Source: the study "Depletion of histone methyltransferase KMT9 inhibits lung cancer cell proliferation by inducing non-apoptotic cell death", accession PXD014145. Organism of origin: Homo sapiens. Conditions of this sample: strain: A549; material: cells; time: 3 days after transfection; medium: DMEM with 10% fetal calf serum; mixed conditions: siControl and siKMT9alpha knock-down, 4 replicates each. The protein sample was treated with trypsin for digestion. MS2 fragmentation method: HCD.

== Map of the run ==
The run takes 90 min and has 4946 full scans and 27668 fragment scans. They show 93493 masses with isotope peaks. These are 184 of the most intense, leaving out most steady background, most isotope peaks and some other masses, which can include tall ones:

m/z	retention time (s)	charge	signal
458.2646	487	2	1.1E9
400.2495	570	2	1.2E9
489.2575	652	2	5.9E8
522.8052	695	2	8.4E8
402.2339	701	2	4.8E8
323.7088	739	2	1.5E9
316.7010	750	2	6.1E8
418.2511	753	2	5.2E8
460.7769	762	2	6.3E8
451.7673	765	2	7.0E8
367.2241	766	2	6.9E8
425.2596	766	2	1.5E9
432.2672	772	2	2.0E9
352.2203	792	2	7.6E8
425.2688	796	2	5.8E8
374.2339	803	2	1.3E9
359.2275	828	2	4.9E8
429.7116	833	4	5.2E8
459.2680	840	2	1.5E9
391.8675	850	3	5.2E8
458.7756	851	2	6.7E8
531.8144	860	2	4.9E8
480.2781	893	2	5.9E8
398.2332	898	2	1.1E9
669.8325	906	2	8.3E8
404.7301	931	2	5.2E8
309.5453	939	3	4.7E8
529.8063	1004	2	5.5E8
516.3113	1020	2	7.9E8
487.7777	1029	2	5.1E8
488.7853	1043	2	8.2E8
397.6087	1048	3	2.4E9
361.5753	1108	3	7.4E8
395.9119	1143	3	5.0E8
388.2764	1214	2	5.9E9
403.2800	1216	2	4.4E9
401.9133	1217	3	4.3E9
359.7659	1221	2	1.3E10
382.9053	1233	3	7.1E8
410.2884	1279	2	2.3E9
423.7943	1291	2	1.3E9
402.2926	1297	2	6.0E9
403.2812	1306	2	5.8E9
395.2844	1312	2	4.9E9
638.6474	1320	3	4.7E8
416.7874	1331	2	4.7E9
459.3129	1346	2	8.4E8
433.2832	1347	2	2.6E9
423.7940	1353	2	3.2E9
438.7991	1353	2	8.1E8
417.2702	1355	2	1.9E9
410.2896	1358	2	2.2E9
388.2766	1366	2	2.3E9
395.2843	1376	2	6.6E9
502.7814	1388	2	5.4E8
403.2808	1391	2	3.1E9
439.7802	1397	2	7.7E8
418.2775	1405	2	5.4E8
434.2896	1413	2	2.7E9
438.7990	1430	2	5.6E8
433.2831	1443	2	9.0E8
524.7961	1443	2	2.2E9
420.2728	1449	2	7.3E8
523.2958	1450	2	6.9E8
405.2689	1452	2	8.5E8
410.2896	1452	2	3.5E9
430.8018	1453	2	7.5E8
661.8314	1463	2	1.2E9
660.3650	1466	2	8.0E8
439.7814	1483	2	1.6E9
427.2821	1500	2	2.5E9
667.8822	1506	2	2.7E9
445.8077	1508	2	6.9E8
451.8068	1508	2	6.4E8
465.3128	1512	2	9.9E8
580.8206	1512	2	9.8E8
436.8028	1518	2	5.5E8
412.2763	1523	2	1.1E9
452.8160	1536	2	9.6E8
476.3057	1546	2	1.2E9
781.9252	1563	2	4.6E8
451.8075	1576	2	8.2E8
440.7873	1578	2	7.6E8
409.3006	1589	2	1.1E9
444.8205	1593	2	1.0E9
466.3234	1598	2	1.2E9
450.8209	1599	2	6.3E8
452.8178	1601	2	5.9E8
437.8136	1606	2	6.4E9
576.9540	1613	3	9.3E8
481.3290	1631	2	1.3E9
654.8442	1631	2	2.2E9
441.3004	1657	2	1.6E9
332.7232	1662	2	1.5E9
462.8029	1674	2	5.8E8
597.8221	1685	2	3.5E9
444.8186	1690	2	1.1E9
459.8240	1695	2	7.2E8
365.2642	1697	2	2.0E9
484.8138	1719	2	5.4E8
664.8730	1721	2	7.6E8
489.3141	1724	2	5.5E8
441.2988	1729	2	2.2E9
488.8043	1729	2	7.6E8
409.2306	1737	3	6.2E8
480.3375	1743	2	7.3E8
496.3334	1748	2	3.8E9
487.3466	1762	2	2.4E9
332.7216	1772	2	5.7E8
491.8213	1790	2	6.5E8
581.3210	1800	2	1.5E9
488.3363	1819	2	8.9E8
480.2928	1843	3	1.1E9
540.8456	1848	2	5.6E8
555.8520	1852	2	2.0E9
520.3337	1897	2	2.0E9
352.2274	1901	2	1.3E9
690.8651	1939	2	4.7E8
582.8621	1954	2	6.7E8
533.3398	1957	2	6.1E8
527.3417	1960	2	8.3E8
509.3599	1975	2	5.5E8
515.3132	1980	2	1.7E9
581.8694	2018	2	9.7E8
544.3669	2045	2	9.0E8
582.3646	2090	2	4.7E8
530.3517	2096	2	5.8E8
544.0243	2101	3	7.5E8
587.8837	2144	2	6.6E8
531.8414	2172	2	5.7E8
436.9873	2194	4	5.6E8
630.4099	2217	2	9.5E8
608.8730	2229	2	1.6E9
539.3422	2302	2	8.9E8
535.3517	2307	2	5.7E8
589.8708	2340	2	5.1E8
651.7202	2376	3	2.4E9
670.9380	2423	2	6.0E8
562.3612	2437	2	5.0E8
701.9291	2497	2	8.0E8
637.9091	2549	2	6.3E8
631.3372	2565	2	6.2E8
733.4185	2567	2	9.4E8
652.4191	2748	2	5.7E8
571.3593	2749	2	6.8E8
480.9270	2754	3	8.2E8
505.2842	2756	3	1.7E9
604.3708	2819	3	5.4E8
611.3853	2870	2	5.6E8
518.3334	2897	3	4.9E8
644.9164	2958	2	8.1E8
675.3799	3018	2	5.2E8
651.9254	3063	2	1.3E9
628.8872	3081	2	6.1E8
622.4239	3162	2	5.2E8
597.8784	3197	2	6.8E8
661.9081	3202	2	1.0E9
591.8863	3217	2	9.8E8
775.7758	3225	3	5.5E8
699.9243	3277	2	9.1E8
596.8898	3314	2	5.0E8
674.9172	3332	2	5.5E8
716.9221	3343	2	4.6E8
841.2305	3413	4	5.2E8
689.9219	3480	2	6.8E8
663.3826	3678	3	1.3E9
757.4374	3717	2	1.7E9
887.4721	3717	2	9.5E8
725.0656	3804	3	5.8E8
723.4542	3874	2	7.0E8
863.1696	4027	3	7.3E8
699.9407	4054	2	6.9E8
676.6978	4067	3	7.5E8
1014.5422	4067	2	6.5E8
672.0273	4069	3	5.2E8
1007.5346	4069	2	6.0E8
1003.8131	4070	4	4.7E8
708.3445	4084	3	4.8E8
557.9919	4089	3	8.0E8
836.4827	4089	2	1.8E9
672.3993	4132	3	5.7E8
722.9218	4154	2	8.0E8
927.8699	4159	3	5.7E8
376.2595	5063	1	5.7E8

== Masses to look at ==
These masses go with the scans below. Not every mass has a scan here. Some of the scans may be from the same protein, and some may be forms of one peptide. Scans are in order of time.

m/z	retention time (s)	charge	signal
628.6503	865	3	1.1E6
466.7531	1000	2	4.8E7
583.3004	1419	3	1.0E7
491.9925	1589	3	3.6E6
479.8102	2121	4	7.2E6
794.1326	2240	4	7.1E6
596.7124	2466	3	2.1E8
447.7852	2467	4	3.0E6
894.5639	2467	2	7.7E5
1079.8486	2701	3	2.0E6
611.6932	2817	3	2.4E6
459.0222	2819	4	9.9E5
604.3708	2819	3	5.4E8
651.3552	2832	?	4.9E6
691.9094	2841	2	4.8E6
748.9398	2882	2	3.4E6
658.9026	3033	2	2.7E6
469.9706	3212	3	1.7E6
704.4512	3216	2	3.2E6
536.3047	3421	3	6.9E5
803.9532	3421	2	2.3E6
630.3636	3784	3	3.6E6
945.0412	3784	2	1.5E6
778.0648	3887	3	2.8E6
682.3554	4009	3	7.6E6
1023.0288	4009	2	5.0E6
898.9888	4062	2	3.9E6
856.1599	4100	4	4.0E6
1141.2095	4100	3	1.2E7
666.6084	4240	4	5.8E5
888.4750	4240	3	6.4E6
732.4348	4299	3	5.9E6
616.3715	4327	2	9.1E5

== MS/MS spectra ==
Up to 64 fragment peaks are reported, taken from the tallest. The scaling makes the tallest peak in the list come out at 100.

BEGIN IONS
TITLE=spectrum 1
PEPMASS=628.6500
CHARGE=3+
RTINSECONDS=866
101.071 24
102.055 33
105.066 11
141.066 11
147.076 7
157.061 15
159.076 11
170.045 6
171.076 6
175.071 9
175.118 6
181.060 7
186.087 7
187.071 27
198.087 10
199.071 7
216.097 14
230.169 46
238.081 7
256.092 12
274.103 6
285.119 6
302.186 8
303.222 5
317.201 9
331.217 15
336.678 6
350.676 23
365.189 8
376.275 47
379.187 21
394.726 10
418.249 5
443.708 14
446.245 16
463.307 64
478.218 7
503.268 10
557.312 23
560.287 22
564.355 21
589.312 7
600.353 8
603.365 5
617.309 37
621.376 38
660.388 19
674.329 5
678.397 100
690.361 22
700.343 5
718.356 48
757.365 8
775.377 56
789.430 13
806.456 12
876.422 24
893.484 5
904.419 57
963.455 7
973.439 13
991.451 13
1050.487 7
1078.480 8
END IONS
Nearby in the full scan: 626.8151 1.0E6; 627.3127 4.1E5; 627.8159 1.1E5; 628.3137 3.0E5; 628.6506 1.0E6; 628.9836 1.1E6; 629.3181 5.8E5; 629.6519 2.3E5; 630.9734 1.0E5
Best match: [+229.1629]-SEGGGTGESSQGGTSK[+229.1629] (high)
Annotated peaks: 678.40 = y_5+; 463.31 = y_2+; 904.42 = b_8+; 775.38 = b_7+; 718.36 = b_6+; 376.28 = y_1+; 230.17 = cleaved tag; 621.38 = y_4+; 617.31 = b_5+; 102.06 = imm. E; 187.07 = int(EG); 876.42 = a_8+; 101.07 = imm. Q; 690.36 = a_6+; 560.29 = b_4+; 564.36 = y_3+; 660.39 = y_5-H2O+; 446.25 = b_2+; 157.06 = int(SS-H2O); 216.10 = int(SQ); 991.45 = b_9+; 973.44 = b_9-H2O+; 789.43 = y_6-NH3+; 256.09 = int(GES-H2O); 806.46 = y_6+; 159.08 = int(GT); 141.07 = int(GT-H2O); 394.73 = y_6-H2O++; 503.27 = b_3+; 198.09 = int(SQ-H2O); 317.20 = b_1+; 175.07 = int(SS); 757.37 = b_7-H2O+; 1078.48 = b_10+; 302.19 = y_4-H2O++; 147.08 = int(SS-CO); 1050.49 = a_10+; 186.09 = int(QG); 589.31 = a_5+; 963.46 = a_9+; 274.10 = int(GES); 700.34 = b_6-H2O+; 603.37 = y_4-H2O+; 893.48 = y_7+; 418.25 = a_2+

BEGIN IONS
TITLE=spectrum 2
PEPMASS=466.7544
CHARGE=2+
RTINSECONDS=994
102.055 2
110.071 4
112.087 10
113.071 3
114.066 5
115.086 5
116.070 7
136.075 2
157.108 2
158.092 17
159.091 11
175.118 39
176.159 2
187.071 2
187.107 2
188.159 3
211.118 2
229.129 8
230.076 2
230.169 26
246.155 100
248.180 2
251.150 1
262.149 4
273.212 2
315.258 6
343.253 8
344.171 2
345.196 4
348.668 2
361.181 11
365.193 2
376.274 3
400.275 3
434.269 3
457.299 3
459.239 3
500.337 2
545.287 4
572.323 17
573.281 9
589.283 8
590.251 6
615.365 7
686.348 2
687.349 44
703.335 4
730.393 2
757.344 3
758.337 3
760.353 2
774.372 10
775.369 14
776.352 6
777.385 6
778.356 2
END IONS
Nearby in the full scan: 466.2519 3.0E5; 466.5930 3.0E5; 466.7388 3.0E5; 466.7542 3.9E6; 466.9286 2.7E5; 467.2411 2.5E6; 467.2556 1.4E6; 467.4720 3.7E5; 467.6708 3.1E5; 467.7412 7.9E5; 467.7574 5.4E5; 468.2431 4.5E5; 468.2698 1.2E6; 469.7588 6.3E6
Best match: [+229.1629]-LGGDDAR (high)
Annotated peaks: 246.16 = y_2+; 687.35 = b_5+; 175.12 = y_1+; 230.17 = cleaved tag; 572.32 = b_4+; 158.09 = y_1-NH3+; 361.18 = y_3+; 112.09 = imm. R-NH3; 229.13 = y_2-NH3+; 343.25 = b_1+; 315.26 = a_1+; 590.25 = y_6+; 457.30 = b_3+; 400.28 = b_2+; 157.11 = y_1-H2O+; 230.08 = int(GGD); 187.07 = int(DA)

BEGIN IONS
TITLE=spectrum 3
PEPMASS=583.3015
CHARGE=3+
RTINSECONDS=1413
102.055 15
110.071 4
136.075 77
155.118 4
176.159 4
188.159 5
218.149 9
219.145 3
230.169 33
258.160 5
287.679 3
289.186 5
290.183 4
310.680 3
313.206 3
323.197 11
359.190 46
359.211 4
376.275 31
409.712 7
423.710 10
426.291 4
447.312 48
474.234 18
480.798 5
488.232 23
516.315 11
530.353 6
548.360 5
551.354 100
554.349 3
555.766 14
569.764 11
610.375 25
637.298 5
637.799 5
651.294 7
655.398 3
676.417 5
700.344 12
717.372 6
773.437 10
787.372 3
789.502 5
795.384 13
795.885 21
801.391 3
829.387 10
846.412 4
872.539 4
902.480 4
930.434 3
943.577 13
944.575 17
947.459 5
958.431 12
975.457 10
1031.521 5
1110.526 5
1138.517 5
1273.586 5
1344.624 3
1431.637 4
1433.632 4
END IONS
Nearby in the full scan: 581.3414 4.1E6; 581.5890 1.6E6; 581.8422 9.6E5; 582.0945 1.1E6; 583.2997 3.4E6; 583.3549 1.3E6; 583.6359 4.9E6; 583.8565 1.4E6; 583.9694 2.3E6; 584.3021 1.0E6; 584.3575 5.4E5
Best match: [+229.1629]-ERSDEEYYAK[+229.1629] (high)
Annotated peaks: 136.08 = imm. Y; 447.31 = y_2+; 359.19 = b_4++; 230.17 = cleaved tag; 376.28 = y_1+; 610.38 = y_3+; 488.23 = b_6++; 102.06 = imm. E; 700.34 = b_4-NH3+; 958.43 = b_6-NH3+; 569.76 = b_7++; 423.71 = b_5++; 829.39 = b_5-NH3+; 975.46 = b_6+; 773.44 = y_4+; 651.29 = b_8++; 717.37 = b_4+; 1110.53 = a_7+; 1031.52 = y_6+; 947.46 = a_6+; 1138.52 = b_7+; 258.16 = b_2++; 846.41 = b_5+; 902.48 = y_5+; 359.21 = b_1+

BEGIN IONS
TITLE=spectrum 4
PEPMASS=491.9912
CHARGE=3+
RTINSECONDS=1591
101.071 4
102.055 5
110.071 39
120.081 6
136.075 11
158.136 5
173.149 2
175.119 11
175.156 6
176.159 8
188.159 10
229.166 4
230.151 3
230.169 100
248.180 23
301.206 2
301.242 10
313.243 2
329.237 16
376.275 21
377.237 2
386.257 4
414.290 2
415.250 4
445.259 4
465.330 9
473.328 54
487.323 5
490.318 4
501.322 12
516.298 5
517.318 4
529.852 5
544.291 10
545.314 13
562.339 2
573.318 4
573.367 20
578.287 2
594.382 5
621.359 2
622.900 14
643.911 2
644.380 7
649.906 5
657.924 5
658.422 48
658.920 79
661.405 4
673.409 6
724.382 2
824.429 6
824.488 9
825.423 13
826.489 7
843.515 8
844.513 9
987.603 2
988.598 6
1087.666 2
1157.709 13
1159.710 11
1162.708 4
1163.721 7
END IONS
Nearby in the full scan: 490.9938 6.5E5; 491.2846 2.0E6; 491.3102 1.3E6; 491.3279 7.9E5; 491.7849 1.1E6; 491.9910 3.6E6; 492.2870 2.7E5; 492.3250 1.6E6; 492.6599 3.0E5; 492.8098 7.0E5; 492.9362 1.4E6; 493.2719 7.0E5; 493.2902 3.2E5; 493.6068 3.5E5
Best match: [+229.1629]-VSEVK[+229.1629]PK[+229.1629] (high)
Annotated peaks: 230.17 = cleaved tag; 473.33 = y_2+; 376.28 = y_1+; 573.37 = y_6++; 329.24 = b_1+; 545.31 = b_3+; 501.32 = b_5++; 301.24 = a_1+; 465.33 = y_4++; 644.38 = b_4+; 673.41 = int(SEVK[+229.1629]); 102.06 = imm. E; 529.85 = y_5++; 517.32 = a_3+

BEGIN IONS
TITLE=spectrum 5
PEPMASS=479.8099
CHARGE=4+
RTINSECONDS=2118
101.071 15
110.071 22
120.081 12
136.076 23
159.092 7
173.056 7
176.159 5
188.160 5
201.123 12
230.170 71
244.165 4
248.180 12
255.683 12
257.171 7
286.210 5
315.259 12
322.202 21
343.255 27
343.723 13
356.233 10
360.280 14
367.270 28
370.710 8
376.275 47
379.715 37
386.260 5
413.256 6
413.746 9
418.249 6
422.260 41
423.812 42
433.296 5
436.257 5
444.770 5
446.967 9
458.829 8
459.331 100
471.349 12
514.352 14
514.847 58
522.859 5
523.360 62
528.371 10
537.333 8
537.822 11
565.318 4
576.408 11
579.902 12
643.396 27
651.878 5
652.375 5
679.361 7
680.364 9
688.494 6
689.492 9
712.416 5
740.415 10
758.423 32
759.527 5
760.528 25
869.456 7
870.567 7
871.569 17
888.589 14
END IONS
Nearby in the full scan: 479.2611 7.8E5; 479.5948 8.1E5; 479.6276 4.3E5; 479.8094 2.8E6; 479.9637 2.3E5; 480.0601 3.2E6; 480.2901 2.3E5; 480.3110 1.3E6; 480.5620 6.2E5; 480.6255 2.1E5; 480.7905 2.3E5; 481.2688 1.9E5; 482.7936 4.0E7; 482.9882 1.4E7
Best match: LK[+229.1629]GDDLQAIK[+229.1629]K[+229.1629] (high)
Annotated peaks: 459.33 = y_4++; 230.17 = cleaved tag; 523.36 = y_5++; 514.85 = y_5-NH3++; 376.28 = y_1+; 423.81 = y_3++; 379.72 = b_5++; 758.42 = b_5+; 367.27 = y_2++; 643.40 = b_4+; 322.20 = b_4++; 101.07 = imm. Q; 579.90 = y_6++; 471.35 = b_2+; 255.68 = b_3-H2O++; 740.42 = b_5-H2O+; 528.37 = b_3+; 370.71 = b_5-H2O++; 173.06 = int(GD); 436.26 = b_6++

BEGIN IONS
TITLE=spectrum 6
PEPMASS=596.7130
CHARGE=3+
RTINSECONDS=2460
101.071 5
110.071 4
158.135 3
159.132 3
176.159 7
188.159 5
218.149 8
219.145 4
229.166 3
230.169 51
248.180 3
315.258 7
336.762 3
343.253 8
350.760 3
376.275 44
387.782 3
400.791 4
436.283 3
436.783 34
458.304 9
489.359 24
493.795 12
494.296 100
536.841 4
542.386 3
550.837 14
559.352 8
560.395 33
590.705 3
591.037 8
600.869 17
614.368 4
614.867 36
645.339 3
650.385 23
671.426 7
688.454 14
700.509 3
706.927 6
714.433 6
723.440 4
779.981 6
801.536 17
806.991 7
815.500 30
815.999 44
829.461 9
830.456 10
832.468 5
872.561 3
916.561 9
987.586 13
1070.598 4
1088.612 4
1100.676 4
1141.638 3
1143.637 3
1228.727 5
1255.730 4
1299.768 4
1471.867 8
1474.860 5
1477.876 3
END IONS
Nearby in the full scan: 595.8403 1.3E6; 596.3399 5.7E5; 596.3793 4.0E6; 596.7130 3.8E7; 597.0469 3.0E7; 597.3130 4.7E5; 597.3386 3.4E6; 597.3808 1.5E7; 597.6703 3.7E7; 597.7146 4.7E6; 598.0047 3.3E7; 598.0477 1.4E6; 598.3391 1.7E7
Best match: [+229.1629]-LK[+229.1629]GDDLQAIK[+229.1629] (high)
Annotated peaks: 494.30 = b_5++; 230.17 = cleaved tag; 376.28 = y_1+; 614.87 = b_7++; 436.78 = b_4++; 560.40 = y_3+; 489.36 = y_2+; 650.39 = b_8++; 801.54 = y_5+; 550.84 = b_6++; 688.45 = y_4+; 987.59 = b_5+; 916.56 = y_6+; 343.25 = b_1+; 591.04 = precursor-NH3+++; 671.43 = y_4-NH3+; 315.26 = a_1+; 714.43 = y_9-H2O++; 706.93 = b_9++; 101.07 = imm. Q; 1228.73 = b_7+; 723.44 = y_9++; 1070.60 = y_8-H2O+; 1088.61 = y_8+; 1299.77 = b_8+; 1100.68 = b_6+; 590.71 = precursor-H2O+++; 645.34 = int(K[+229.1629]GDD); 350.76 = b_2++; 542.39 = y_3-H2O+; 872.56 = b_4+; 700.51 = b_2+

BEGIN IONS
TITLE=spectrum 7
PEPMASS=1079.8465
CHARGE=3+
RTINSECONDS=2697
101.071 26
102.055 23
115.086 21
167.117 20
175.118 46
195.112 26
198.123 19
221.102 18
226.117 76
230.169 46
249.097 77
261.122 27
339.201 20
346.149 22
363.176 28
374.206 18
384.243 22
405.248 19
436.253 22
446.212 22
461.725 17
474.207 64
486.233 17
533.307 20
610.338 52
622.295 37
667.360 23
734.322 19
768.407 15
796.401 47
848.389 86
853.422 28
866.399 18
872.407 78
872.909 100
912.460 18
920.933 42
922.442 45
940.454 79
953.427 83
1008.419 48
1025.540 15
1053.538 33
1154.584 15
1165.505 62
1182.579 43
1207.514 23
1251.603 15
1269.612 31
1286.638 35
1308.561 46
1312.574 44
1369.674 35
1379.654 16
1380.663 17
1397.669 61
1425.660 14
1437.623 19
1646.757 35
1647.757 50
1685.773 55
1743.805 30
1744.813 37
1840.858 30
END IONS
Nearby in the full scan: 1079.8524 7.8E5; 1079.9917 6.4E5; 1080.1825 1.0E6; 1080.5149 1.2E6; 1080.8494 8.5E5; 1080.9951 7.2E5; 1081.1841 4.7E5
Best match: [+229.1629]-PGPEGEGSLESQPPPLQTQAC[+57.0215]PESSC[+57.0215]LR (high)
Annotated peaks: 872.91 = y_15++ isotope; 848.39 = y_7+; 940.45 = b_8+; 872.41 = y_15++; 226.12 = int(QP); 1397.67 = b_12+; 610.34 = b_4+; 1647.76 = y_14+ isotope; 1008.42 = y_8+; 796.40 = b_6+; 1308.56 = y_11+; 230.17 = cleaved tag; 175.12 = y_1+; 922.44 = b_8-H2O+; 1182.58 = b_10+; 920.93 = y_16++; 1744.81 = y_15+ isotope; 622.30 = y_5+; 1646.76 = y_14+; 1369.67 = a_12+; 1053.54 = b_9+; 1269.61 = b_11+; 1743.81 = y_15+; 1840.86 = y_16+; 853.42 = b_7+; 195.11 = int(PP); 101.07 = imm. Q; 102.06 = imm. E; 667.36 = b_5+; 1207.51 = y_10+; 384.24 = b_2+; 436.25 = int(PPLQ); 167.12 = int(PP-CO); 339.20 = int(PLQ); 533.31 = int(PPPLQ); 405.25 = int(PPPL); 198.12 = int(QP-CO); 912.46 = a_8+; 1380.66 = b_12-H2O+ isotope; 1379.65 = b_12-H2O+; 1251.60 = b_11-H2O+; 768.41 = a_6+; 1154.58 = a_10+; 1025.54 = a_9+

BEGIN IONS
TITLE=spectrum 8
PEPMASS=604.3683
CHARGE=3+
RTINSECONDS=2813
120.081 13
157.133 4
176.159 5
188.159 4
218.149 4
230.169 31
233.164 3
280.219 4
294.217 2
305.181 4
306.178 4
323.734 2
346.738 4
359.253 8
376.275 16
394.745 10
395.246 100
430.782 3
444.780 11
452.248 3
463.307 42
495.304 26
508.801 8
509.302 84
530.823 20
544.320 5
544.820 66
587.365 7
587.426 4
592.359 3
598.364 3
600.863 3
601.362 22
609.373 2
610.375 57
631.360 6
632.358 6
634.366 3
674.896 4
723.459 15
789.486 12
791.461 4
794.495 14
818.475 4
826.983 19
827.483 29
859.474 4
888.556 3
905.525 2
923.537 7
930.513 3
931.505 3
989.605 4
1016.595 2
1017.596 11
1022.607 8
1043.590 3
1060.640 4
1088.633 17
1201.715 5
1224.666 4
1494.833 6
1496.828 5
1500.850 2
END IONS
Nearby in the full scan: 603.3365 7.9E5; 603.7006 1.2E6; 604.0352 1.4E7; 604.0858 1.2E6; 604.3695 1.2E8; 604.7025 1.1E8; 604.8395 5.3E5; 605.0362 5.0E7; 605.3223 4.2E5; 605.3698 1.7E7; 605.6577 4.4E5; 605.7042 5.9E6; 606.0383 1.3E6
Best match: [+229.1629]-K[+229.1629]SDVEAIFSK[+229.1629] (high)
Annotated peaks: 395.25 = b_3++; 509.30 = b_5++; 544.82 = b_6++; 610.38 = y_3+; 463.31 = y_2+; 230.17 = cleaved tag; 601.36 = b_7++; 1088.63 = b_6+; 376.28 = y_1+; 723.46 = y_4+; 794.50 = y_5+; 120.08 = imm. F; 789.49 = b_3+; 1017.60 = b_5+; 444.78 = b_4++; 1022.61 = y_7+; 923.54 = y_6+; 1201.72 = b_7+; 674.90 = b_8++; 1060.64 = a_6+; 587.43 = b_1+; 1224.67 = y_9+; 989.61 = a_5+; 598.36 = precursor-H2O+++; 888.56 = b_4+; 592.36 = y_3-H2O+; 294.22 = b_1++; 905.53 = y_6-H2O+

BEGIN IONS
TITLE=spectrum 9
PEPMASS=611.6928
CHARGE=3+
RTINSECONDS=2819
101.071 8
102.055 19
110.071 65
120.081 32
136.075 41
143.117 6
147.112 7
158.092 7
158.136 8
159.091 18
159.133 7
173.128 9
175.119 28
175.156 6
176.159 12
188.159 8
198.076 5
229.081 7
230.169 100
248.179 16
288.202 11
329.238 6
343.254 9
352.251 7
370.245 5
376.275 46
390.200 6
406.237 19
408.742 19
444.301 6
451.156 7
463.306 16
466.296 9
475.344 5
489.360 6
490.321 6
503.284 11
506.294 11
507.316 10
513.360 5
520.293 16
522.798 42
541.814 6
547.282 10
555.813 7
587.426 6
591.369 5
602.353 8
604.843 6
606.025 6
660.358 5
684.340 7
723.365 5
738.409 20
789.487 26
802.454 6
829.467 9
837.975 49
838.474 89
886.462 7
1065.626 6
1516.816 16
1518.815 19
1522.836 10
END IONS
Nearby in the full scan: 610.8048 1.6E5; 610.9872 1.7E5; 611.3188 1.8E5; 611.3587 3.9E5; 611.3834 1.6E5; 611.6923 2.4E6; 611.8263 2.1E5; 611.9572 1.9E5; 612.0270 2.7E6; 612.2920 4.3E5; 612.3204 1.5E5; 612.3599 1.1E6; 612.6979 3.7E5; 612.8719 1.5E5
Against scan 8, the neutral mass is about 21.97 Da heavier. Shared peaks include scan 8's b_1+, b_3+, y_1+ and y_2+. Shifted by that mass, divided by the ion's charge: scan 8's b_5++ to 520.29, b_6++ to 555.81.
Best match: [+229.1629]-K[+229.1629]SDVEAIFSK[+229.1629] plus a sodium ion in place of a proton (+21.982 Da), site not determined (fairly high)
Annotated peaks: 230.17 = cleaved tag; 376.28 = y_1+; 522.80 = y_7++; 120.08 = imm. F; 789.49 = b_3+; 520.29 = b_5++; 463.31 = y_2+; 555.81 = b_6++; 587.43 = b_1+

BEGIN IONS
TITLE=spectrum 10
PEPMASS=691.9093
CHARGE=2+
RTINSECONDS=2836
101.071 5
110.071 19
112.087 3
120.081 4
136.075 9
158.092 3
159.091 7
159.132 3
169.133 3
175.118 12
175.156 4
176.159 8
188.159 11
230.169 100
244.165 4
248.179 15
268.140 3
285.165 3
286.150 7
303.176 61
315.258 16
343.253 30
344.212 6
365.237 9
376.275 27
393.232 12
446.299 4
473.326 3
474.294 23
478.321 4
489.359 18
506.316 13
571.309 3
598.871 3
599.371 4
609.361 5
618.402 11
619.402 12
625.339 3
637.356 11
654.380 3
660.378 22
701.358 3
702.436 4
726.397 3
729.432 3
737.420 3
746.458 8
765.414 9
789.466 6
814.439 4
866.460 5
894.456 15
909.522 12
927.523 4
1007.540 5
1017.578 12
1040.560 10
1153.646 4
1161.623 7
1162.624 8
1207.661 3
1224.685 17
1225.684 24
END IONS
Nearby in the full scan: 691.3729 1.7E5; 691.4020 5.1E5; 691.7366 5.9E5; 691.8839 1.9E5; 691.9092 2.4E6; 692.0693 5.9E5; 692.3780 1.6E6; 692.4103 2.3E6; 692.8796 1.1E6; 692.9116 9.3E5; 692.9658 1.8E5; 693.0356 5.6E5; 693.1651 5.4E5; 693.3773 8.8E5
Best match: [+229.1629]-LMYQELK[+229.1629] (high)
Annotated peaks: 230.17 = cleaved tag; 343.25 = b_1+; 376.28 = y_1+; 474.29 = b_2+; 489.36 = y_2+; 315.26 = a_1+; 894.46 = b_5+; 909.52 = y_5+; 637.36 = b_3+; 618.40 = y_3+; 1040.56 = y_6+; 765.41 = b_4+; 136.08 = imm. Y; 746.46 = y_4+; 609.36 = a_3+; 866.46 = a_5+; 101.07 = imm. Q; 1007.54 = b_6+; 446.30 = a_2+; 737.42 = a_4+; 729.43 = y_4-NH3+

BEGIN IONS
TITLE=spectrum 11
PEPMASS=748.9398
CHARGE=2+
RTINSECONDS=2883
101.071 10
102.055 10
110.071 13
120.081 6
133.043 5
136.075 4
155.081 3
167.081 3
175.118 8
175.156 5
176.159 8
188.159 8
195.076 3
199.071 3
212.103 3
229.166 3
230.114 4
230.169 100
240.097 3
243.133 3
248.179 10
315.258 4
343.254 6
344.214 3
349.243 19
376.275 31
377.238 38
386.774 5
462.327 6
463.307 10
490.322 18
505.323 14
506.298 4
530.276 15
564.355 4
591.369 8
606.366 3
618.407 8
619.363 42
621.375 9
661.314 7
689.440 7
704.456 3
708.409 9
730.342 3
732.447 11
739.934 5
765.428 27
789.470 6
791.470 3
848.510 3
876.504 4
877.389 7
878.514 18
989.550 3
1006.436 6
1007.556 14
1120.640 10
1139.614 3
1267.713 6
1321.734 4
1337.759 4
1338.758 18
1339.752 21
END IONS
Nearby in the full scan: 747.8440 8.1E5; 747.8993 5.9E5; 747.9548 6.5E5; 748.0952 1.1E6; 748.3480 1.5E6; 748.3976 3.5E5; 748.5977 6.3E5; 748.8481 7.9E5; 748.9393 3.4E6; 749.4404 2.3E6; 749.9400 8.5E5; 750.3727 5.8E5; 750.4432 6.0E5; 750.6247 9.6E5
Best match: [+229.1629]-FIEIGSGTSK[+229.1629] (high)
Annotated peaks: 230.17 = cleaved tag; 619.36 = b_3+; 377.24 = b_1+; 376.28 = y_1+; 765.43 = y_6+; 349.24 = a_1+; 878.51 = y_7+; 490.32 = b_2+; 1007.56 = y_8+; 732.45 = b_4+; 102.06 = imm. E; 1120.64 = y_9+; 463.31 = y_2+; 621.38 = y_4+; 708.41 = y_5+; 591.37 = a_3+; 789.47 = b_5+; 120.08 = imm. F; 462.33 = a_2+; 739.93 = precursor-H2O++; 876.50 = b_6+; 564.36 = y_3+; 848.51 = a_6+; 243.13 = int(IE); 989.55 = y_8-H2O+; 704.46 = a_4+

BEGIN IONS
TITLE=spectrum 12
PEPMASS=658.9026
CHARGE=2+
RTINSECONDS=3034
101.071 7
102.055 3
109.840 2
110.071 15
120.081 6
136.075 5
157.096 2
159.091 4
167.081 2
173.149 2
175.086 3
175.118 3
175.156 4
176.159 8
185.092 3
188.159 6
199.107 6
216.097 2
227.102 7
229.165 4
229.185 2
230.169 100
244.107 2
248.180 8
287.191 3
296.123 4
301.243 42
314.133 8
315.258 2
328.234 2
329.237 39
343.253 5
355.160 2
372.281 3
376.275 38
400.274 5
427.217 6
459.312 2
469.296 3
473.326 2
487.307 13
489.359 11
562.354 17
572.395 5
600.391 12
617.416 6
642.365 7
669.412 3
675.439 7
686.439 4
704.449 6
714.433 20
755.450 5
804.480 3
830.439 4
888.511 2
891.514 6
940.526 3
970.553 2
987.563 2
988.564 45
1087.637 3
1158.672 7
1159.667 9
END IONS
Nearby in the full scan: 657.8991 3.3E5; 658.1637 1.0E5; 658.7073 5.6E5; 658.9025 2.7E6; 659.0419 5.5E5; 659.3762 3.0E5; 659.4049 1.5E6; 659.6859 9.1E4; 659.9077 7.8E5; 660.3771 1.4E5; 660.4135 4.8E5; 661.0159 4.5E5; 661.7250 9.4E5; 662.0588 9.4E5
Best match: [+229.1629]-VPSELWK[+229.1629] (high)
Annotated peaks: 230.17 = cleaved tag; 988.56 = y_6+; 301.24 = a_1+; 329.24 = b_1+; 376.28 = y_1+; 562.35 = y_2+; 314.13 = int(PSE); 675.44 = y_3+; 642.37 = b_4+; 891.51 = y_5+; 427.22 = int(PSEL); 755.45 = b_5+; 296.12 = int(PSE-H2O); 159.09 = imm. W; 102.06 = imm. E; 804.48 = y_4+; 970.55 = y_6-H2O+

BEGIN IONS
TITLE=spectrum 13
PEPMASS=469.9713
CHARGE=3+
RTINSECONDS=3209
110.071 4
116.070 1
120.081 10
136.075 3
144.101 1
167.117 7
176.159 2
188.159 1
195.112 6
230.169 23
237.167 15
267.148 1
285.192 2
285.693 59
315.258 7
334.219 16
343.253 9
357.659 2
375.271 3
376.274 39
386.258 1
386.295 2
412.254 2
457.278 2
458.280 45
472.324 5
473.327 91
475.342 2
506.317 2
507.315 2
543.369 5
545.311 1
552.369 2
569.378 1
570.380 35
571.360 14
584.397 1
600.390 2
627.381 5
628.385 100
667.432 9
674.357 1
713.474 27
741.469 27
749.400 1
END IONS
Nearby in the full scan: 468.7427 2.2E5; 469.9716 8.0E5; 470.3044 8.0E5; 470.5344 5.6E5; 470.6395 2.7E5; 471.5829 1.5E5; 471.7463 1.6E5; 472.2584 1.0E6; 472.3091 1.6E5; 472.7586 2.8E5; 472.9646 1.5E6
Best match: [+229.1629]-IDIGLPPPK[+229.1629] (high)
Annotated peaks: 628.39 = b_4+; 473.33 = y_2+; 285.69 = y_3++; 458.28 = b_2+; 376.27 = y_1+; 570.38 = y_3+; 741.47 = b_5+; 713.47 = a_5+; 230.17 = cleaved tag; 334.22 = y_4++; 237.17 = y_2++; 571.36 = b_3+; 343.25 = b_1+; 667.43 = y_4+; 167.12 = int(PP-CO); 315.26 = a_1+; 195.11 = int(PP); 543.37 = a_3+; 600.39 = a_4+; 552.37 = y_3-H2O+

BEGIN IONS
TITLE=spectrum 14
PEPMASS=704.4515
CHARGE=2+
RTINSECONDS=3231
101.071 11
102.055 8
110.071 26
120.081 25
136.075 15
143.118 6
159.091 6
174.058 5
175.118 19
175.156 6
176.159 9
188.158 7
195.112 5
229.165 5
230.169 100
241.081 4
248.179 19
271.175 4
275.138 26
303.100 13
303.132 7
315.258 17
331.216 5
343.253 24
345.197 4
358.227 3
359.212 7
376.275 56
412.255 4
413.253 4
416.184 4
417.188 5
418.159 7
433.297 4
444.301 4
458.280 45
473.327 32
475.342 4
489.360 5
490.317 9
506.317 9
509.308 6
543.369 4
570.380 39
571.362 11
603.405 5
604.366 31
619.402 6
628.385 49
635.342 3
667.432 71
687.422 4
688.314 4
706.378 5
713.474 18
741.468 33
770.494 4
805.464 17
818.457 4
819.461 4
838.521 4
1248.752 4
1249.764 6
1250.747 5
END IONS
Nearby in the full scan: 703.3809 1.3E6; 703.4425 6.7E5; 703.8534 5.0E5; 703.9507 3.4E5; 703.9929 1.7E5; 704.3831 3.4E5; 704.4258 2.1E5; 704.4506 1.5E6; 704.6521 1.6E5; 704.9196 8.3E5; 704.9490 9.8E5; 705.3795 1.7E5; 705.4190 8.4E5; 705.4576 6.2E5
The same neutral mass as scan 13, at another charge and at about the same time. Shared peaks include scan 13's b_2+, b_3+, b_4+, b_5+, y_1+, y_2+, y_3+ and y_4+.
Best match: [+229.1629]-IDIGLPPPK[+229.1629] (high)
Annotated peaks: 230.17 = cleaved tag; 667.43 = y_4+; 376.28 = y_1+; 628.39 = b_4+; 458.28 = b_2+; 570.38 = y_3+; 741.47 = b_5+; 473.33 = y_2+; 343.25 = b_1+; 713.47 = a_5+; 315.26 = a_1+; 571.36 = b_3+; 195.11 = int(PP); 543.37 = a_3+; 838.52 = b_6+

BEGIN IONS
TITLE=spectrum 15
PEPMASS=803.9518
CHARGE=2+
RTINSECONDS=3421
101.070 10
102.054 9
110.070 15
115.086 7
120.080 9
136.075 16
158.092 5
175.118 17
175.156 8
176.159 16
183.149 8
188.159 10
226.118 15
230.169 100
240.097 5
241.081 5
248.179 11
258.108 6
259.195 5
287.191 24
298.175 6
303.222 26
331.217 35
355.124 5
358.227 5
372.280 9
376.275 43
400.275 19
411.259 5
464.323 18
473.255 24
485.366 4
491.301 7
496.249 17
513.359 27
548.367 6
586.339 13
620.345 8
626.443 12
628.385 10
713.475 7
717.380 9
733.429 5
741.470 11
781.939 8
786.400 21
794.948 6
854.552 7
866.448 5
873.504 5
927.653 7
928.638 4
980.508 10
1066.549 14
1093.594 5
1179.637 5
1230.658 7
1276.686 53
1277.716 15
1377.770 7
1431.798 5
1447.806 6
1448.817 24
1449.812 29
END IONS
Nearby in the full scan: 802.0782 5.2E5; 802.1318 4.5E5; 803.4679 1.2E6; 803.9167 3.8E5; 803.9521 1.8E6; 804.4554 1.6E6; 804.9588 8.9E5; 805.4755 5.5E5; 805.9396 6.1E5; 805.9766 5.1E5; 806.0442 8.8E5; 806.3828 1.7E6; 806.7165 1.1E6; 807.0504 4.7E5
Best match: [+229.1629]-TPISLLQEYGTR (high)
Annotated peaks: 230.17 = cleaved tag; 1276.69 = y_11+; 331.22 = b_1+; 513.36 = a_3+; 303.22 = a_1+; 400.28 = a_2+; 496.25 = y_4+; 175.12 = y_1+; 136.08 = imm. Y; 1066.55 = y_9+; 741.47 = b_5+; 101.07 = imm. Q; 628.39 = b_4+; 102.05 = imm. E; 713.48 = a_5+; 854.55 = b_6+; 298.18 = int(PIS); 794.95 = precursor-H2O++; 158.09 = y_1-NH3+; 411.26 = int(PISL); 1179.64 = y_10+

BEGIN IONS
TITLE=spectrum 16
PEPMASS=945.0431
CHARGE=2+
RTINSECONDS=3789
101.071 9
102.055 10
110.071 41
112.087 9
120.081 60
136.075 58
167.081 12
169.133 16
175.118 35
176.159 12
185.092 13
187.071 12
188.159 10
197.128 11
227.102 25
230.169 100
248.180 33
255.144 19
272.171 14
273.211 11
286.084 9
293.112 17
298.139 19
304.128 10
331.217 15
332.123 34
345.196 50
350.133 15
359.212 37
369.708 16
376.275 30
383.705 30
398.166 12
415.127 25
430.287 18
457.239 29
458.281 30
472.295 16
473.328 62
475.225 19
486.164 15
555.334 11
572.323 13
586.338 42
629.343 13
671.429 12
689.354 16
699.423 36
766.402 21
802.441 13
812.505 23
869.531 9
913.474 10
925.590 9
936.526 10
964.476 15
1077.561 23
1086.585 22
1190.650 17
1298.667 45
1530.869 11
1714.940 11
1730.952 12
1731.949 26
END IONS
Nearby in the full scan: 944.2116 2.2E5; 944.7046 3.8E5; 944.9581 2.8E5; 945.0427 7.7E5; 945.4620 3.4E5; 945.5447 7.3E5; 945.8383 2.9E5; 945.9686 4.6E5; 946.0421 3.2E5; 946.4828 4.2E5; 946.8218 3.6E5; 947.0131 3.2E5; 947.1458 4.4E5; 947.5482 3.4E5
Best match: [+229.1629]-ELNLILTTGGTGFAPR (high)
Annotated peaks: 230.17 = cleaved tag; 120.08 = imm. F; 586.34 = b_3+; 359.21 = b_1+; 699.42 = b_4+; 175.12 = y_1+; 1077.56 = y_11+; 812.51 = b_5+; 255.14 = y_2-NH3+; 1190.65 = y_12+; 472.30 = b_2+; 331.22 = a_1+; 964.48 = y_10+; 272.17 = y_2+; 671.43 = a_4+; 1714.94 = b_15+; 1530.87 = y_15+; 936.53 = precursor-NH3++; 102.06 = imm. E; 925.59 = b_6+; 112.09 = imm. R-NH3

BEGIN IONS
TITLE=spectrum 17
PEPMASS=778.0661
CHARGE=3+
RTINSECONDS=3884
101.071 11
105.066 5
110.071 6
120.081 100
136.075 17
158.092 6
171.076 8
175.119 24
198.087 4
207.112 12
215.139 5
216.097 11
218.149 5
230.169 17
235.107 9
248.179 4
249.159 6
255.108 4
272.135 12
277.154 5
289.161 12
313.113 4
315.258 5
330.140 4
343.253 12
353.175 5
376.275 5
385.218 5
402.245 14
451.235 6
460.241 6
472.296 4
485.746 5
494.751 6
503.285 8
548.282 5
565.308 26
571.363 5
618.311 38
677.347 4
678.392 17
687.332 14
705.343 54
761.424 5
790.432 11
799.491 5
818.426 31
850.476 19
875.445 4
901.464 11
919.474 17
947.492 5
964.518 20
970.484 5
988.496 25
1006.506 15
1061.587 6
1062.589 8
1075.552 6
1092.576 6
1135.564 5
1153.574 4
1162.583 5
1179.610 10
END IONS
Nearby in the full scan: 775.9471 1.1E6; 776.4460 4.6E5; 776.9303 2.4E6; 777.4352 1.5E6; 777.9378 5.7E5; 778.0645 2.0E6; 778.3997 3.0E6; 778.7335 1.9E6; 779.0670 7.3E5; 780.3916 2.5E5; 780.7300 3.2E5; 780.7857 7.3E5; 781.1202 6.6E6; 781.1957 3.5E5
Best match: [+229.1629]-LC[+57.0215]DSLTSFSQNATLYLNR (high)
Annotated peaks: 120.08 = imm. F; 705.34 = b_4+; 618.31 = b_3+; 818.43 = b_5+; 565.31 = y_4+; 988.50 = b_7-H2O+; 175.12 = y_1+; 964.52 = y_8+; 850.48 = y_7+; 919.47 = b_6+; 136.08 = imm. Y; 678.39 = y_5+; 230.17 = cleaved tag; 1006.51 = b_7+; 402.25 = y_3+; 687.33 = b_4-H2O+; 272.14 = y_2-NH3+; 343.25 = b_1+; 289.16 = y_2+; 207.11 = int(SF-CO); 790.43 = a_5+; 901.46 = b_6-H2O+; 216.10 = int(SQ); 101.07 = imm. Q; 1179.61 = y_10+; 235.11 = int(SF); 503.29 = b_2+; 1092.58 = y_9+; 158.09 = y_1-NH3+; 249.16 = int(LY-CO); 1075.55 = y_9-NH3+; 761.42 = y_6-H2O+; 277.15 = int(LY); 1162.58 = y_10-NH3+; 1135.56 = b_8-H2O+; 385.22 = y_3-NH3+; 315.26 = a_1+; 947.49 = y_8-NH3+; 548.28 = y_4-NH3+; 215.14 = int(LT); 330.14 = int(SQN); 198.09 = int(SQ-H2O); 1153.57 = b_8+; 677.35 = a_4+

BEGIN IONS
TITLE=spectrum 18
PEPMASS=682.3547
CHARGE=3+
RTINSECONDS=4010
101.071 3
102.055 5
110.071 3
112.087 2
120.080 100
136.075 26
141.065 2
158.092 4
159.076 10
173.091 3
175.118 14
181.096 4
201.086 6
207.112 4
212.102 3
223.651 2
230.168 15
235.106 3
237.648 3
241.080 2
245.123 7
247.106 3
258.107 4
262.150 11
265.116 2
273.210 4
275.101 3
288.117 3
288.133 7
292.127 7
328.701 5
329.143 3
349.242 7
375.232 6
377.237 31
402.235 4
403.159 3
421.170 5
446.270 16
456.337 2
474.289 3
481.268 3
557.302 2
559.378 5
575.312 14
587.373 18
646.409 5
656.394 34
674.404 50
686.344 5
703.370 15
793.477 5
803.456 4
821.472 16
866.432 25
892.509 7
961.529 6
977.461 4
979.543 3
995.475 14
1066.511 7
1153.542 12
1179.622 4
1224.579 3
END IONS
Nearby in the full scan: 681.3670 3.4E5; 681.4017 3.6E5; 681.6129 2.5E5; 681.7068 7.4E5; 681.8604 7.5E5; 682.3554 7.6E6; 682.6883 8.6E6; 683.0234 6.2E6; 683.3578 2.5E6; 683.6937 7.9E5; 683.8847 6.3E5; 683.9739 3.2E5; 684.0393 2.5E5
Best match: [+229.1629]-FPLSFASAEYQEALSR (high)
Annotated peaks: 120.08 = imm. F; 674.40 = b_4+; 656.39 = b_4-H2O+; 377.24 = b_1+; 136.08 = imm. Y; 866.43 = y_7+; 587.37 = b_3+; 821.47 = b_5+; 446.27 = y_4+; 230.17 = cleaved tag; 703.37 = y_6+; 575.31 = y_5+; 175.12 = y_1+; 995.48 = y_8+; 1153.54 = y_10+; 262.15 = y_2+; 159.08 = int(AS); 892.51 = b_6+; 245.12 = y_2-NH3+; 1066.51 = y_9+; 292.13 = int(YQ); 349.24 = a_1+; 961.53 = b_7-H2O+; 375.23 = y_3+; 201.09 = int(AE); 686.34 = y_6-NH3+; 102.06 = imm. E; 793.48 = a_5+; 646.41 = a_4+; 421.17 = int(EYQ); 559.38 = a_3+; 207.11 = int(SF-CO); 1179.62 = b_9+; 803.46 = b_5-H2O+; 258.11 = int(QE); 158.09 = y_1-NH3+; 977.46 = y_8-H2O+; 101.07 = imm. Q; 979.54 = b_7+; 1224.58 = y_11+; 288.12 = int(SAE); 474.29 = b_2+; 235.11 = int(SF); 173.09 = int(AE-CO); 403.16 = int(EYQ-H2O); 329.14 = int(QEA); 112.09 = imm. R-NH3; 141.07 = int(AS-H2O); 557.30 = y_5-H2O+

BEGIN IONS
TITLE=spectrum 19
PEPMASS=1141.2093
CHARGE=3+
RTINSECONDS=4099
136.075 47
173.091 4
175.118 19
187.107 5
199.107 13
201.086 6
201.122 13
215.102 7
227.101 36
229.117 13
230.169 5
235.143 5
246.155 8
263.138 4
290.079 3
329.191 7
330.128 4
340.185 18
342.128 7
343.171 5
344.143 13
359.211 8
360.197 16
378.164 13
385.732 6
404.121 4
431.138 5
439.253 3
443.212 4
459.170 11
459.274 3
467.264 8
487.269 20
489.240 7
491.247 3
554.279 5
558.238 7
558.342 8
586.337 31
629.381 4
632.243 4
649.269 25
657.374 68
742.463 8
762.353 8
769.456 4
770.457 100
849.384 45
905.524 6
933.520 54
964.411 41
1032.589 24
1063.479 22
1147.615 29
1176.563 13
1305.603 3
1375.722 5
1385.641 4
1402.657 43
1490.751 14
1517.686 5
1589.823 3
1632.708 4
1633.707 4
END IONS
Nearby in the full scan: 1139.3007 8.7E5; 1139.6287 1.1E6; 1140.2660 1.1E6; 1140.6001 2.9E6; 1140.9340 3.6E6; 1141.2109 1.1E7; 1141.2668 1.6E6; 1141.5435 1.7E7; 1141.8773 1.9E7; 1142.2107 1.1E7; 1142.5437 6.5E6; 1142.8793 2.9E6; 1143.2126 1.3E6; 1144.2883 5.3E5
Best match: [+229.1629]-EQVALYVDLDDVAEDDPELVDSIC[+57.0215]ENAR (high)
Annotated peaks: 770.46 = b_5+; 657.37 = b_4+; 933.52 = b_6+; 136.08 = imm. Y; 849.38 = y_7+; 1402.66 = y_12+; 964.41 = y_8+; 227.10 = int(PE); 586.34 = b_3+; 1147.62 = b_8+; 649.27 = y_5+; 1032.59 = b_7+; 1063.48 = y_9+; 487.27 = b_2+; 175.12 = y_1+; 340.19 = int(PEL); 360.20 = y_3+; 1490.75 = b_11+; 344.14 = int(DLD); 229.12 = int(DL); 378.16 = int(YVD); 1176.56 = y_10+; 199.11 = int(PE-CO); 201.12 = int(SI); 459.17 = int(DLDD); 558.34 = a_3+; 359.21 = b_1+; 762.35 = y_6+; 246.16 = y_2+; 742.46 = a_5+; 342.13 = int(DPE); 215.10 = int(VD); 489.24 = y_4+; 201.09 = int(AE); 905.52 = a_6+; 235.14 = int(YV-CO); 230.17 = cleaved tag; 1375.72 = b_10+; 343.17 = y_3-NH3+; 554.28 = int(PELVD); 187.11 = int(VD-CO); 1517.69 = y_13+; 431.14 = int(AEDD); 1633.71 = y_14+ isotope; 404.12 = int(C[+57.0215]EN); 263.14 = int(YV); 629.38 = a_4+; 443.21 = int(VDLD); 632.24 = y_5-NH3+; 1385.64 = y_12-NH3+; 173.09 = int(AE-CO); 330.13 = int(DDV); 1632.71 = y_14+; 290.08 = int(C[+57.0215]E); 1305.60 = y_11+; 1589.82 = b_12+; 491.25 = int(LYVD); 439.25 = int(PELV); 459.27 = a_2+

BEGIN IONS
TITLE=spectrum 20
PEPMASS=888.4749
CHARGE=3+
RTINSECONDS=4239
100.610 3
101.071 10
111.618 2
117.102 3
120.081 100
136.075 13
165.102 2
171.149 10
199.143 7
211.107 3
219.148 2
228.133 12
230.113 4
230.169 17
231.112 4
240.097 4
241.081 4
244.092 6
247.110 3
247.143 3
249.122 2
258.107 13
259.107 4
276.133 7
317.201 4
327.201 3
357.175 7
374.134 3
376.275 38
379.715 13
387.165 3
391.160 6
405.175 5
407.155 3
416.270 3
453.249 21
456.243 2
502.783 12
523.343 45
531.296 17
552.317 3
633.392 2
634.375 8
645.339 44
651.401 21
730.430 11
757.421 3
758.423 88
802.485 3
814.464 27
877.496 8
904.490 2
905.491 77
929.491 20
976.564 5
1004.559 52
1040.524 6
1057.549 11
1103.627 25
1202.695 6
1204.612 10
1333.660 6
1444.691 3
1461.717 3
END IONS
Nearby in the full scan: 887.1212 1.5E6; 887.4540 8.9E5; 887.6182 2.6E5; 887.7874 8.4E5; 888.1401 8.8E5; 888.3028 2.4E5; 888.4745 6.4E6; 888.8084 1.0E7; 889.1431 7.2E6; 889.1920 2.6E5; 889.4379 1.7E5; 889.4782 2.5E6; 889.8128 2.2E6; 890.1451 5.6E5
Best match: [+229.1629]-SVDNLFVVVQEFQDYQFK[+229.1629] (high)
Annotated peaks: 120.08 = imm. F; 758.42 = b_5+; 905.49 = b_6+; 1004.56 = b_7+; 523.34 = y_2+; 645.34 = b_4+; 376.28 = y_1+; 814.46 = y_4+; 1103.63 = b_8+; 651.40 = y_3+; 929.49 = y_5+; 531.30 = b_3+; 230.17 = cleaved tag; 258.11 = int(QE); 136.08 = imm. Y; 228.13 = int(NL); 730.43 = a_5+; 1057.55 = y_6+; 101.07 = imm. Q; 1204.61 = y_7+; 171.15 = int(VV-CO); 877.50 = a_6+; 634.38 = y_3-NH3+; 199.14 = int(VV); 357.18 = int(VQE); 276.13 = int(FQ); 1202.70 = b_9+; 1333.66 = y_8+; 1040.52 = y_6-NH3+; 244.09 = int(QD); 391.16 = int(FQD); 976.56 = a_7+; 405.18 = int(QEF); 240.10 = int(QE-H2O); 317.20 = b_1+; 230.11 = int(QE-CO); 1444.69 = y_9-NH3+; 327.20 = int(VVQ); 387.17 = int(QEF-H2O); 247.14 = int(FV); 416.27 = b_2+; 1461.72 = y_9+; 407.16 = int(QDY); 219.15 = int(FV-CO); 456.24 = y_5-H2O++; 633.39 = y_3-H2O+

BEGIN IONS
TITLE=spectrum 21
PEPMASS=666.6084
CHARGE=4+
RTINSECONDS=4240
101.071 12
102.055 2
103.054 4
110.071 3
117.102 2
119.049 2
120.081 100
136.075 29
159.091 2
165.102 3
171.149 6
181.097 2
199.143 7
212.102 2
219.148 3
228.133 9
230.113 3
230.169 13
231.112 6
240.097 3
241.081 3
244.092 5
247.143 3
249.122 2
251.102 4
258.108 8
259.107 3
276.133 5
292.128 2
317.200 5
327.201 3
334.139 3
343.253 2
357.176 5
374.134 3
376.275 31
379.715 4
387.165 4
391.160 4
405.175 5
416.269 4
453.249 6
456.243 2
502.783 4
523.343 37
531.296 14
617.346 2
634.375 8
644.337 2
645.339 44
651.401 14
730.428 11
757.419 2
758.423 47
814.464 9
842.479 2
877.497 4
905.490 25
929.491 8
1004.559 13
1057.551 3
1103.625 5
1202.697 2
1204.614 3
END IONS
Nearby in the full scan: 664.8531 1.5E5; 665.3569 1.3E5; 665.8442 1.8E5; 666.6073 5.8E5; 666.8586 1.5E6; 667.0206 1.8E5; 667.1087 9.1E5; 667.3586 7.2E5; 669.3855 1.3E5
The same neutral mass as scan 20, in a different charge state and at about the same time. The peaks in common include scan 20's b_9+, y_1+, y_2+, y_3+, y_4+, y_5+, y_6+ and y_7+.
Best match: [+229.1629]-SVDNLFVVVQEFQDYQFK[+229.1629] (high)
Annotated peaks: 120.08 = imm. F; 758.42 = b_5+; 645.34 = b_4+; 523.34 = y_2+; 376.28 = y_1+; 136.08 = imm. Y; 905.49 = b_6+; 651.40 = y_3+; 531.30 = b_3+; 230.17 = cleaved tag; 1004.56 = b_7+; 101.07 = imm. Q; 730.43 = a_5+; 814.46 = y_4+; 228.13 = int(NL); 258.11 = int(QE); 929.49 = y_5+; 634.38 = y_3-NH3+; 199.14 = int(VV); 171.15 = int(VV-CO); 317.20 = b_1+; 357.18 = int(VQE); 1103.63 = b_8+; 405.18 = int(QEF); 244.09 = int(QD); 276.13 = int(FQ); 391.16 = int(FQD); 877.50 = a_6+; 387.17 = int(QEF-H2O); 416.27 = b_2+; 219.15 = int(FV-CO); 240.10 = int(QE-H2O); 327.20 = int(VVQ); 1057.55 = y_6+; 230.11 = int(QE-CO); 247.14 = int(FV); 1204.61 = y_7+; 1202.70 = b_9+; 102.06 = imm. E; 292.13 = int(YQ); 617.35 = a_4+; 456.24 = y_5-H2O++

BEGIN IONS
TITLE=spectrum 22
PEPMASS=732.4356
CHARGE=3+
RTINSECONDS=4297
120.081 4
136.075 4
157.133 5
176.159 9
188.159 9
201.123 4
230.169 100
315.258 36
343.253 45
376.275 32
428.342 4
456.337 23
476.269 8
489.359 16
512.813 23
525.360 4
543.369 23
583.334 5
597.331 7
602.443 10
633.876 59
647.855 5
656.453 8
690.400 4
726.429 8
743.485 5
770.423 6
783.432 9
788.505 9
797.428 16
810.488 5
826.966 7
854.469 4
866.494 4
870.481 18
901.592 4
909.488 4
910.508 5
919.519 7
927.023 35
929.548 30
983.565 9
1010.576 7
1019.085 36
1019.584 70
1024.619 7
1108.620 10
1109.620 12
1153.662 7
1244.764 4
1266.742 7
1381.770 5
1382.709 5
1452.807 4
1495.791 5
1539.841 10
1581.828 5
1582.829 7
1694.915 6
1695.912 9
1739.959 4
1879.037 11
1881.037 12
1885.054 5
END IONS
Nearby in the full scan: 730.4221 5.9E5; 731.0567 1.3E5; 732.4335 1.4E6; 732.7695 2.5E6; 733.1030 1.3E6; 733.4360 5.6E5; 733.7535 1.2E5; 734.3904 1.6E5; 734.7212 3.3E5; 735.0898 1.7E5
Best match: [+229.1629]-ILSISADIETIGEILK[+229.1629] + a sodium ion in place of a proton (+21.982 Da) (site open) (fairly high)
Annotated peaks: 230.17 = cleaved tag; 633.88 = y_9++; 343.25 = b_1+; 315.26 = a_1+; 927.02 = y_15++; 376.28 = y_1+; 929.55 = b_7+; 543.37 = b_3+; 456.34 = b_2+; 870.48 = y_14++; 489.36 = y_2+; 1539.84 = y_12+; 602.44 = y_3+; 788.51 = y_5+; 726.43 = precursor-H2O+++; 656.45 = b_4+; 1153.66 = y_8+; 1024.62 = b_8-H2O+; 826.97 = y_13++; 1266.74 = y_9+; 770.42 = y_12++; 1381.77 = y_10+; 743.49 = b_5+; 201.12 = int(LS); 1739.96 = y_14+; 1452.81 = y_11+; 901.59 = y_6+; 525.36 = b_3-H2O+; 428.34 = a_2+

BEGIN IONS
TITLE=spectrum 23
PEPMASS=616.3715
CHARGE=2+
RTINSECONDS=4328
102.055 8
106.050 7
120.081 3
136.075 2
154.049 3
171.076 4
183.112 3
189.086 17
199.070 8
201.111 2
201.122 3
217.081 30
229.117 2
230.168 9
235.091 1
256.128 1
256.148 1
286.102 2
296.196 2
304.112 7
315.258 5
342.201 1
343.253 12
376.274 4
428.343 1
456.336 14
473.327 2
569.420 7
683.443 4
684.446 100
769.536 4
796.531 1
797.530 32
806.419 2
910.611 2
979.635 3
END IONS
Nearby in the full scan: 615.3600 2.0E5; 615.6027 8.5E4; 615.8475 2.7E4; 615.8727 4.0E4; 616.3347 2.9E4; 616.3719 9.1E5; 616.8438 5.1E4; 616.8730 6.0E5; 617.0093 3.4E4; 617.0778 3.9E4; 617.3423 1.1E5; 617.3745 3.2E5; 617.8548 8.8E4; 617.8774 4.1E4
Best match: [+229.1629]-IILDLISES (high)
Annotated peaks: 684.45 = b_4+; 797.53 = b_5+; 217.08 = y_2-H2O+; 456.34 = b_2+; 343.25 = b_1+; 230.17 = cleaved tag; 102.06 = imm. E; 569.42 = b_3+; 106.05 = y_1+; 304.11 = y_3-H2O+; 315.26 = a_1+; 769.54 = a_5+; 183.11 = int(IS-H2O); 979.64 = b_7-H2O+; 201.12 = int(IS); 910.61 = b_6+; 229.12 = int(LD); 235.09 = y_2+; 342.20 = int(ILD); 428.34 = a_2+

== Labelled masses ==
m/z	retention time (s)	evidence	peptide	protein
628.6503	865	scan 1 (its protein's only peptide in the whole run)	[+229.1629]-SEGGGTGESSQGGTSK[+229.1629]	TUT1 (rests on one peptide)
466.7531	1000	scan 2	[+229.1629]-LGGDDAR	HEXIM1
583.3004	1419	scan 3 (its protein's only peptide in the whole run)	[+229.1629]-ERSDEEYYAK[+229.1629]	TGFB2 (rests on one peptide)
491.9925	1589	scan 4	[+229.1629]-VSEVK[+229.1629]PK[+229.1629]	MCM7
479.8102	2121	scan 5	LK[+229.1629]GDDLQAIK[+229.1629]K[+229.1629]	HNRNPC
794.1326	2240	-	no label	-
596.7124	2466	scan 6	[+229.1629]-LK[+229.1629]GDDLQAIK[+229.1629]	HNRNPC (or a close relative)
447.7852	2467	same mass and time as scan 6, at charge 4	[+229.1629]-LK[+229.1629]GDDLQAIK[+229.1629]	HNRNPC (or a close relative)
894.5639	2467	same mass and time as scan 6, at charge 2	[+229.1629]-LK[+229.1629]GDDLQAIK[+229.1629]	HNRNPC (or a close relative)
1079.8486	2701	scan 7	[+229.1629]-PGPEGEGSLESQPPPLQTQAC[+57.0215]PESSC[+57.0215]LR	HEXIM1
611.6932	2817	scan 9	[+229.1629]-K[+229.1629]SDVEAIFSK[+229.1629] with a sodium ion in place of a proton (+21.982 Da) (unlocalised)	HNRNPC (or a close relative)
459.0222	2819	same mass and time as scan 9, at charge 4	[+229.1629]-K[+229.1629]SDVEAIFSK[+229.1629] + a sodium ion in place of a proton (+21.982 Da) (site open)	HNRNPC (or a close relative)
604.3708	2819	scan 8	[+229.1629]-K[+229.1629]SDVEAIFSK[+229.1629]	HNRNPC (or a close relative)
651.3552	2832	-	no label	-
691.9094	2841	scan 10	[+229.1629]-LMYQELK[+229.1629]	PLD3
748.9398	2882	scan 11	[+229.1629]-FIEIGSGTSK[+229.1629]	TARBP2
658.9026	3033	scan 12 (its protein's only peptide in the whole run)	[+229.1629]-VPSELWK[+229.1629]	TAF2 (rests on one peptide)
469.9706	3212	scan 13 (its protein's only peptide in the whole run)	[+229.1629]-IDIGLPPPK[+229.1629]	MRPL38 (rests on one peptide)
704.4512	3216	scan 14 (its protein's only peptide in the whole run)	[+229.1629]-IDIGLPPPK[+229.1629]	MRPL38 (rests on one peptide)
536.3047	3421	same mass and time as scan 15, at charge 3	[+229.1629]-TPISLLQEYGTR	TARBP2
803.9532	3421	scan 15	[+229.1629]-TPISLLQEYGTR	TARBP2
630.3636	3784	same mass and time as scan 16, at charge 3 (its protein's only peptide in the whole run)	[+229.1629]-ELNLILTTGGTGFAPR	GPHN (rests on one peptide)
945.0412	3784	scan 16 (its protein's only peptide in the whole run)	[+229.1629]-ELNLILTTGGTGFAPR	GPHN (rests on one peptide)
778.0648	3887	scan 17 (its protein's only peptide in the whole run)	[+229.1629]-LC[+57.0215]DSLTSFSQNATLYLNR	GEMIN4 (rests on one peptide)
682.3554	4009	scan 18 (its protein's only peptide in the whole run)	[+229.1629]-FPLSFASAEYQEALSR	GALNS (rests on one peptide)
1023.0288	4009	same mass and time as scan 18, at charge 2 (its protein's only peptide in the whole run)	[+229.1629]-FPLSFASAEYQEALSR	GALNS (rests on one peptide)
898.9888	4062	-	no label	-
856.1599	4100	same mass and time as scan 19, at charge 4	[+229.1629]-EQVALYVDLDDVAEDDPELVDSIC[+57.0215]ENAR	MCM7
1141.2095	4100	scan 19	[+229.1629]-EQVALYVDLDDVAEDDPELVDSIC[+57.0215]ENAR	MCM7
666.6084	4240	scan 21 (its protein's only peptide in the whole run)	[+229.1629]-SVDNLFVVVQEFQDYQFK[+229.1629]	THUMPD3 (rests on one peptide)
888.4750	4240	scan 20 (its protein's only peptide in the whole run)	[+229.1629]-SVDNLFVVVQEFQDYQFK[+229.1629]	THUMPD3 (rests on one peptide)
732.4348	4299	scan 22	[+229.1629]-ILSISADIETIGEILK[+229.1629], carrying a sodium ion in place of a proton (+21.982 Da) at an undetermined site	HNRNPK
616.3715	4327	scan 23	[+229.1629]-IILDLISES	HNRNPK

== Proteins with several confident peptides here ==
- Scans 2 and 7: 2 peptides of Protein HEXIM1 (HEXIM1, O94992). These scans cover residues 59-86 and 315-321 of its 359 residues.
- Scans 4 and 19: 2 peptides of DNA replication licensing factor MCM7 (MCM7, P33993). These scans cover residues 44-71 and 170-176 of its 719 residues.
- Scans 5, 6, 8 and 9: 3 peptides of Heterogeneous nuclear ribonucleoproteins C1/C2 (HNRNPC, P07910). These scans cover residues 30-39 and 188-198 of its 306 residues. 2 of the peptides could also come from a close relative.
- Scans 11 and 15: 2 peptides of RISC-loading complex subunit TARBP2 (TARBP2, Q15633). These scans cover residues 30-41 and 201-210 of its 366 residues.
- Scans 22 and 23: 2 peptides of Heterogeneous nuclear ribonucleoprotein K (HNRNPK, P61978). These scans cover residues 87-102 and 208-216 of its 463 residues.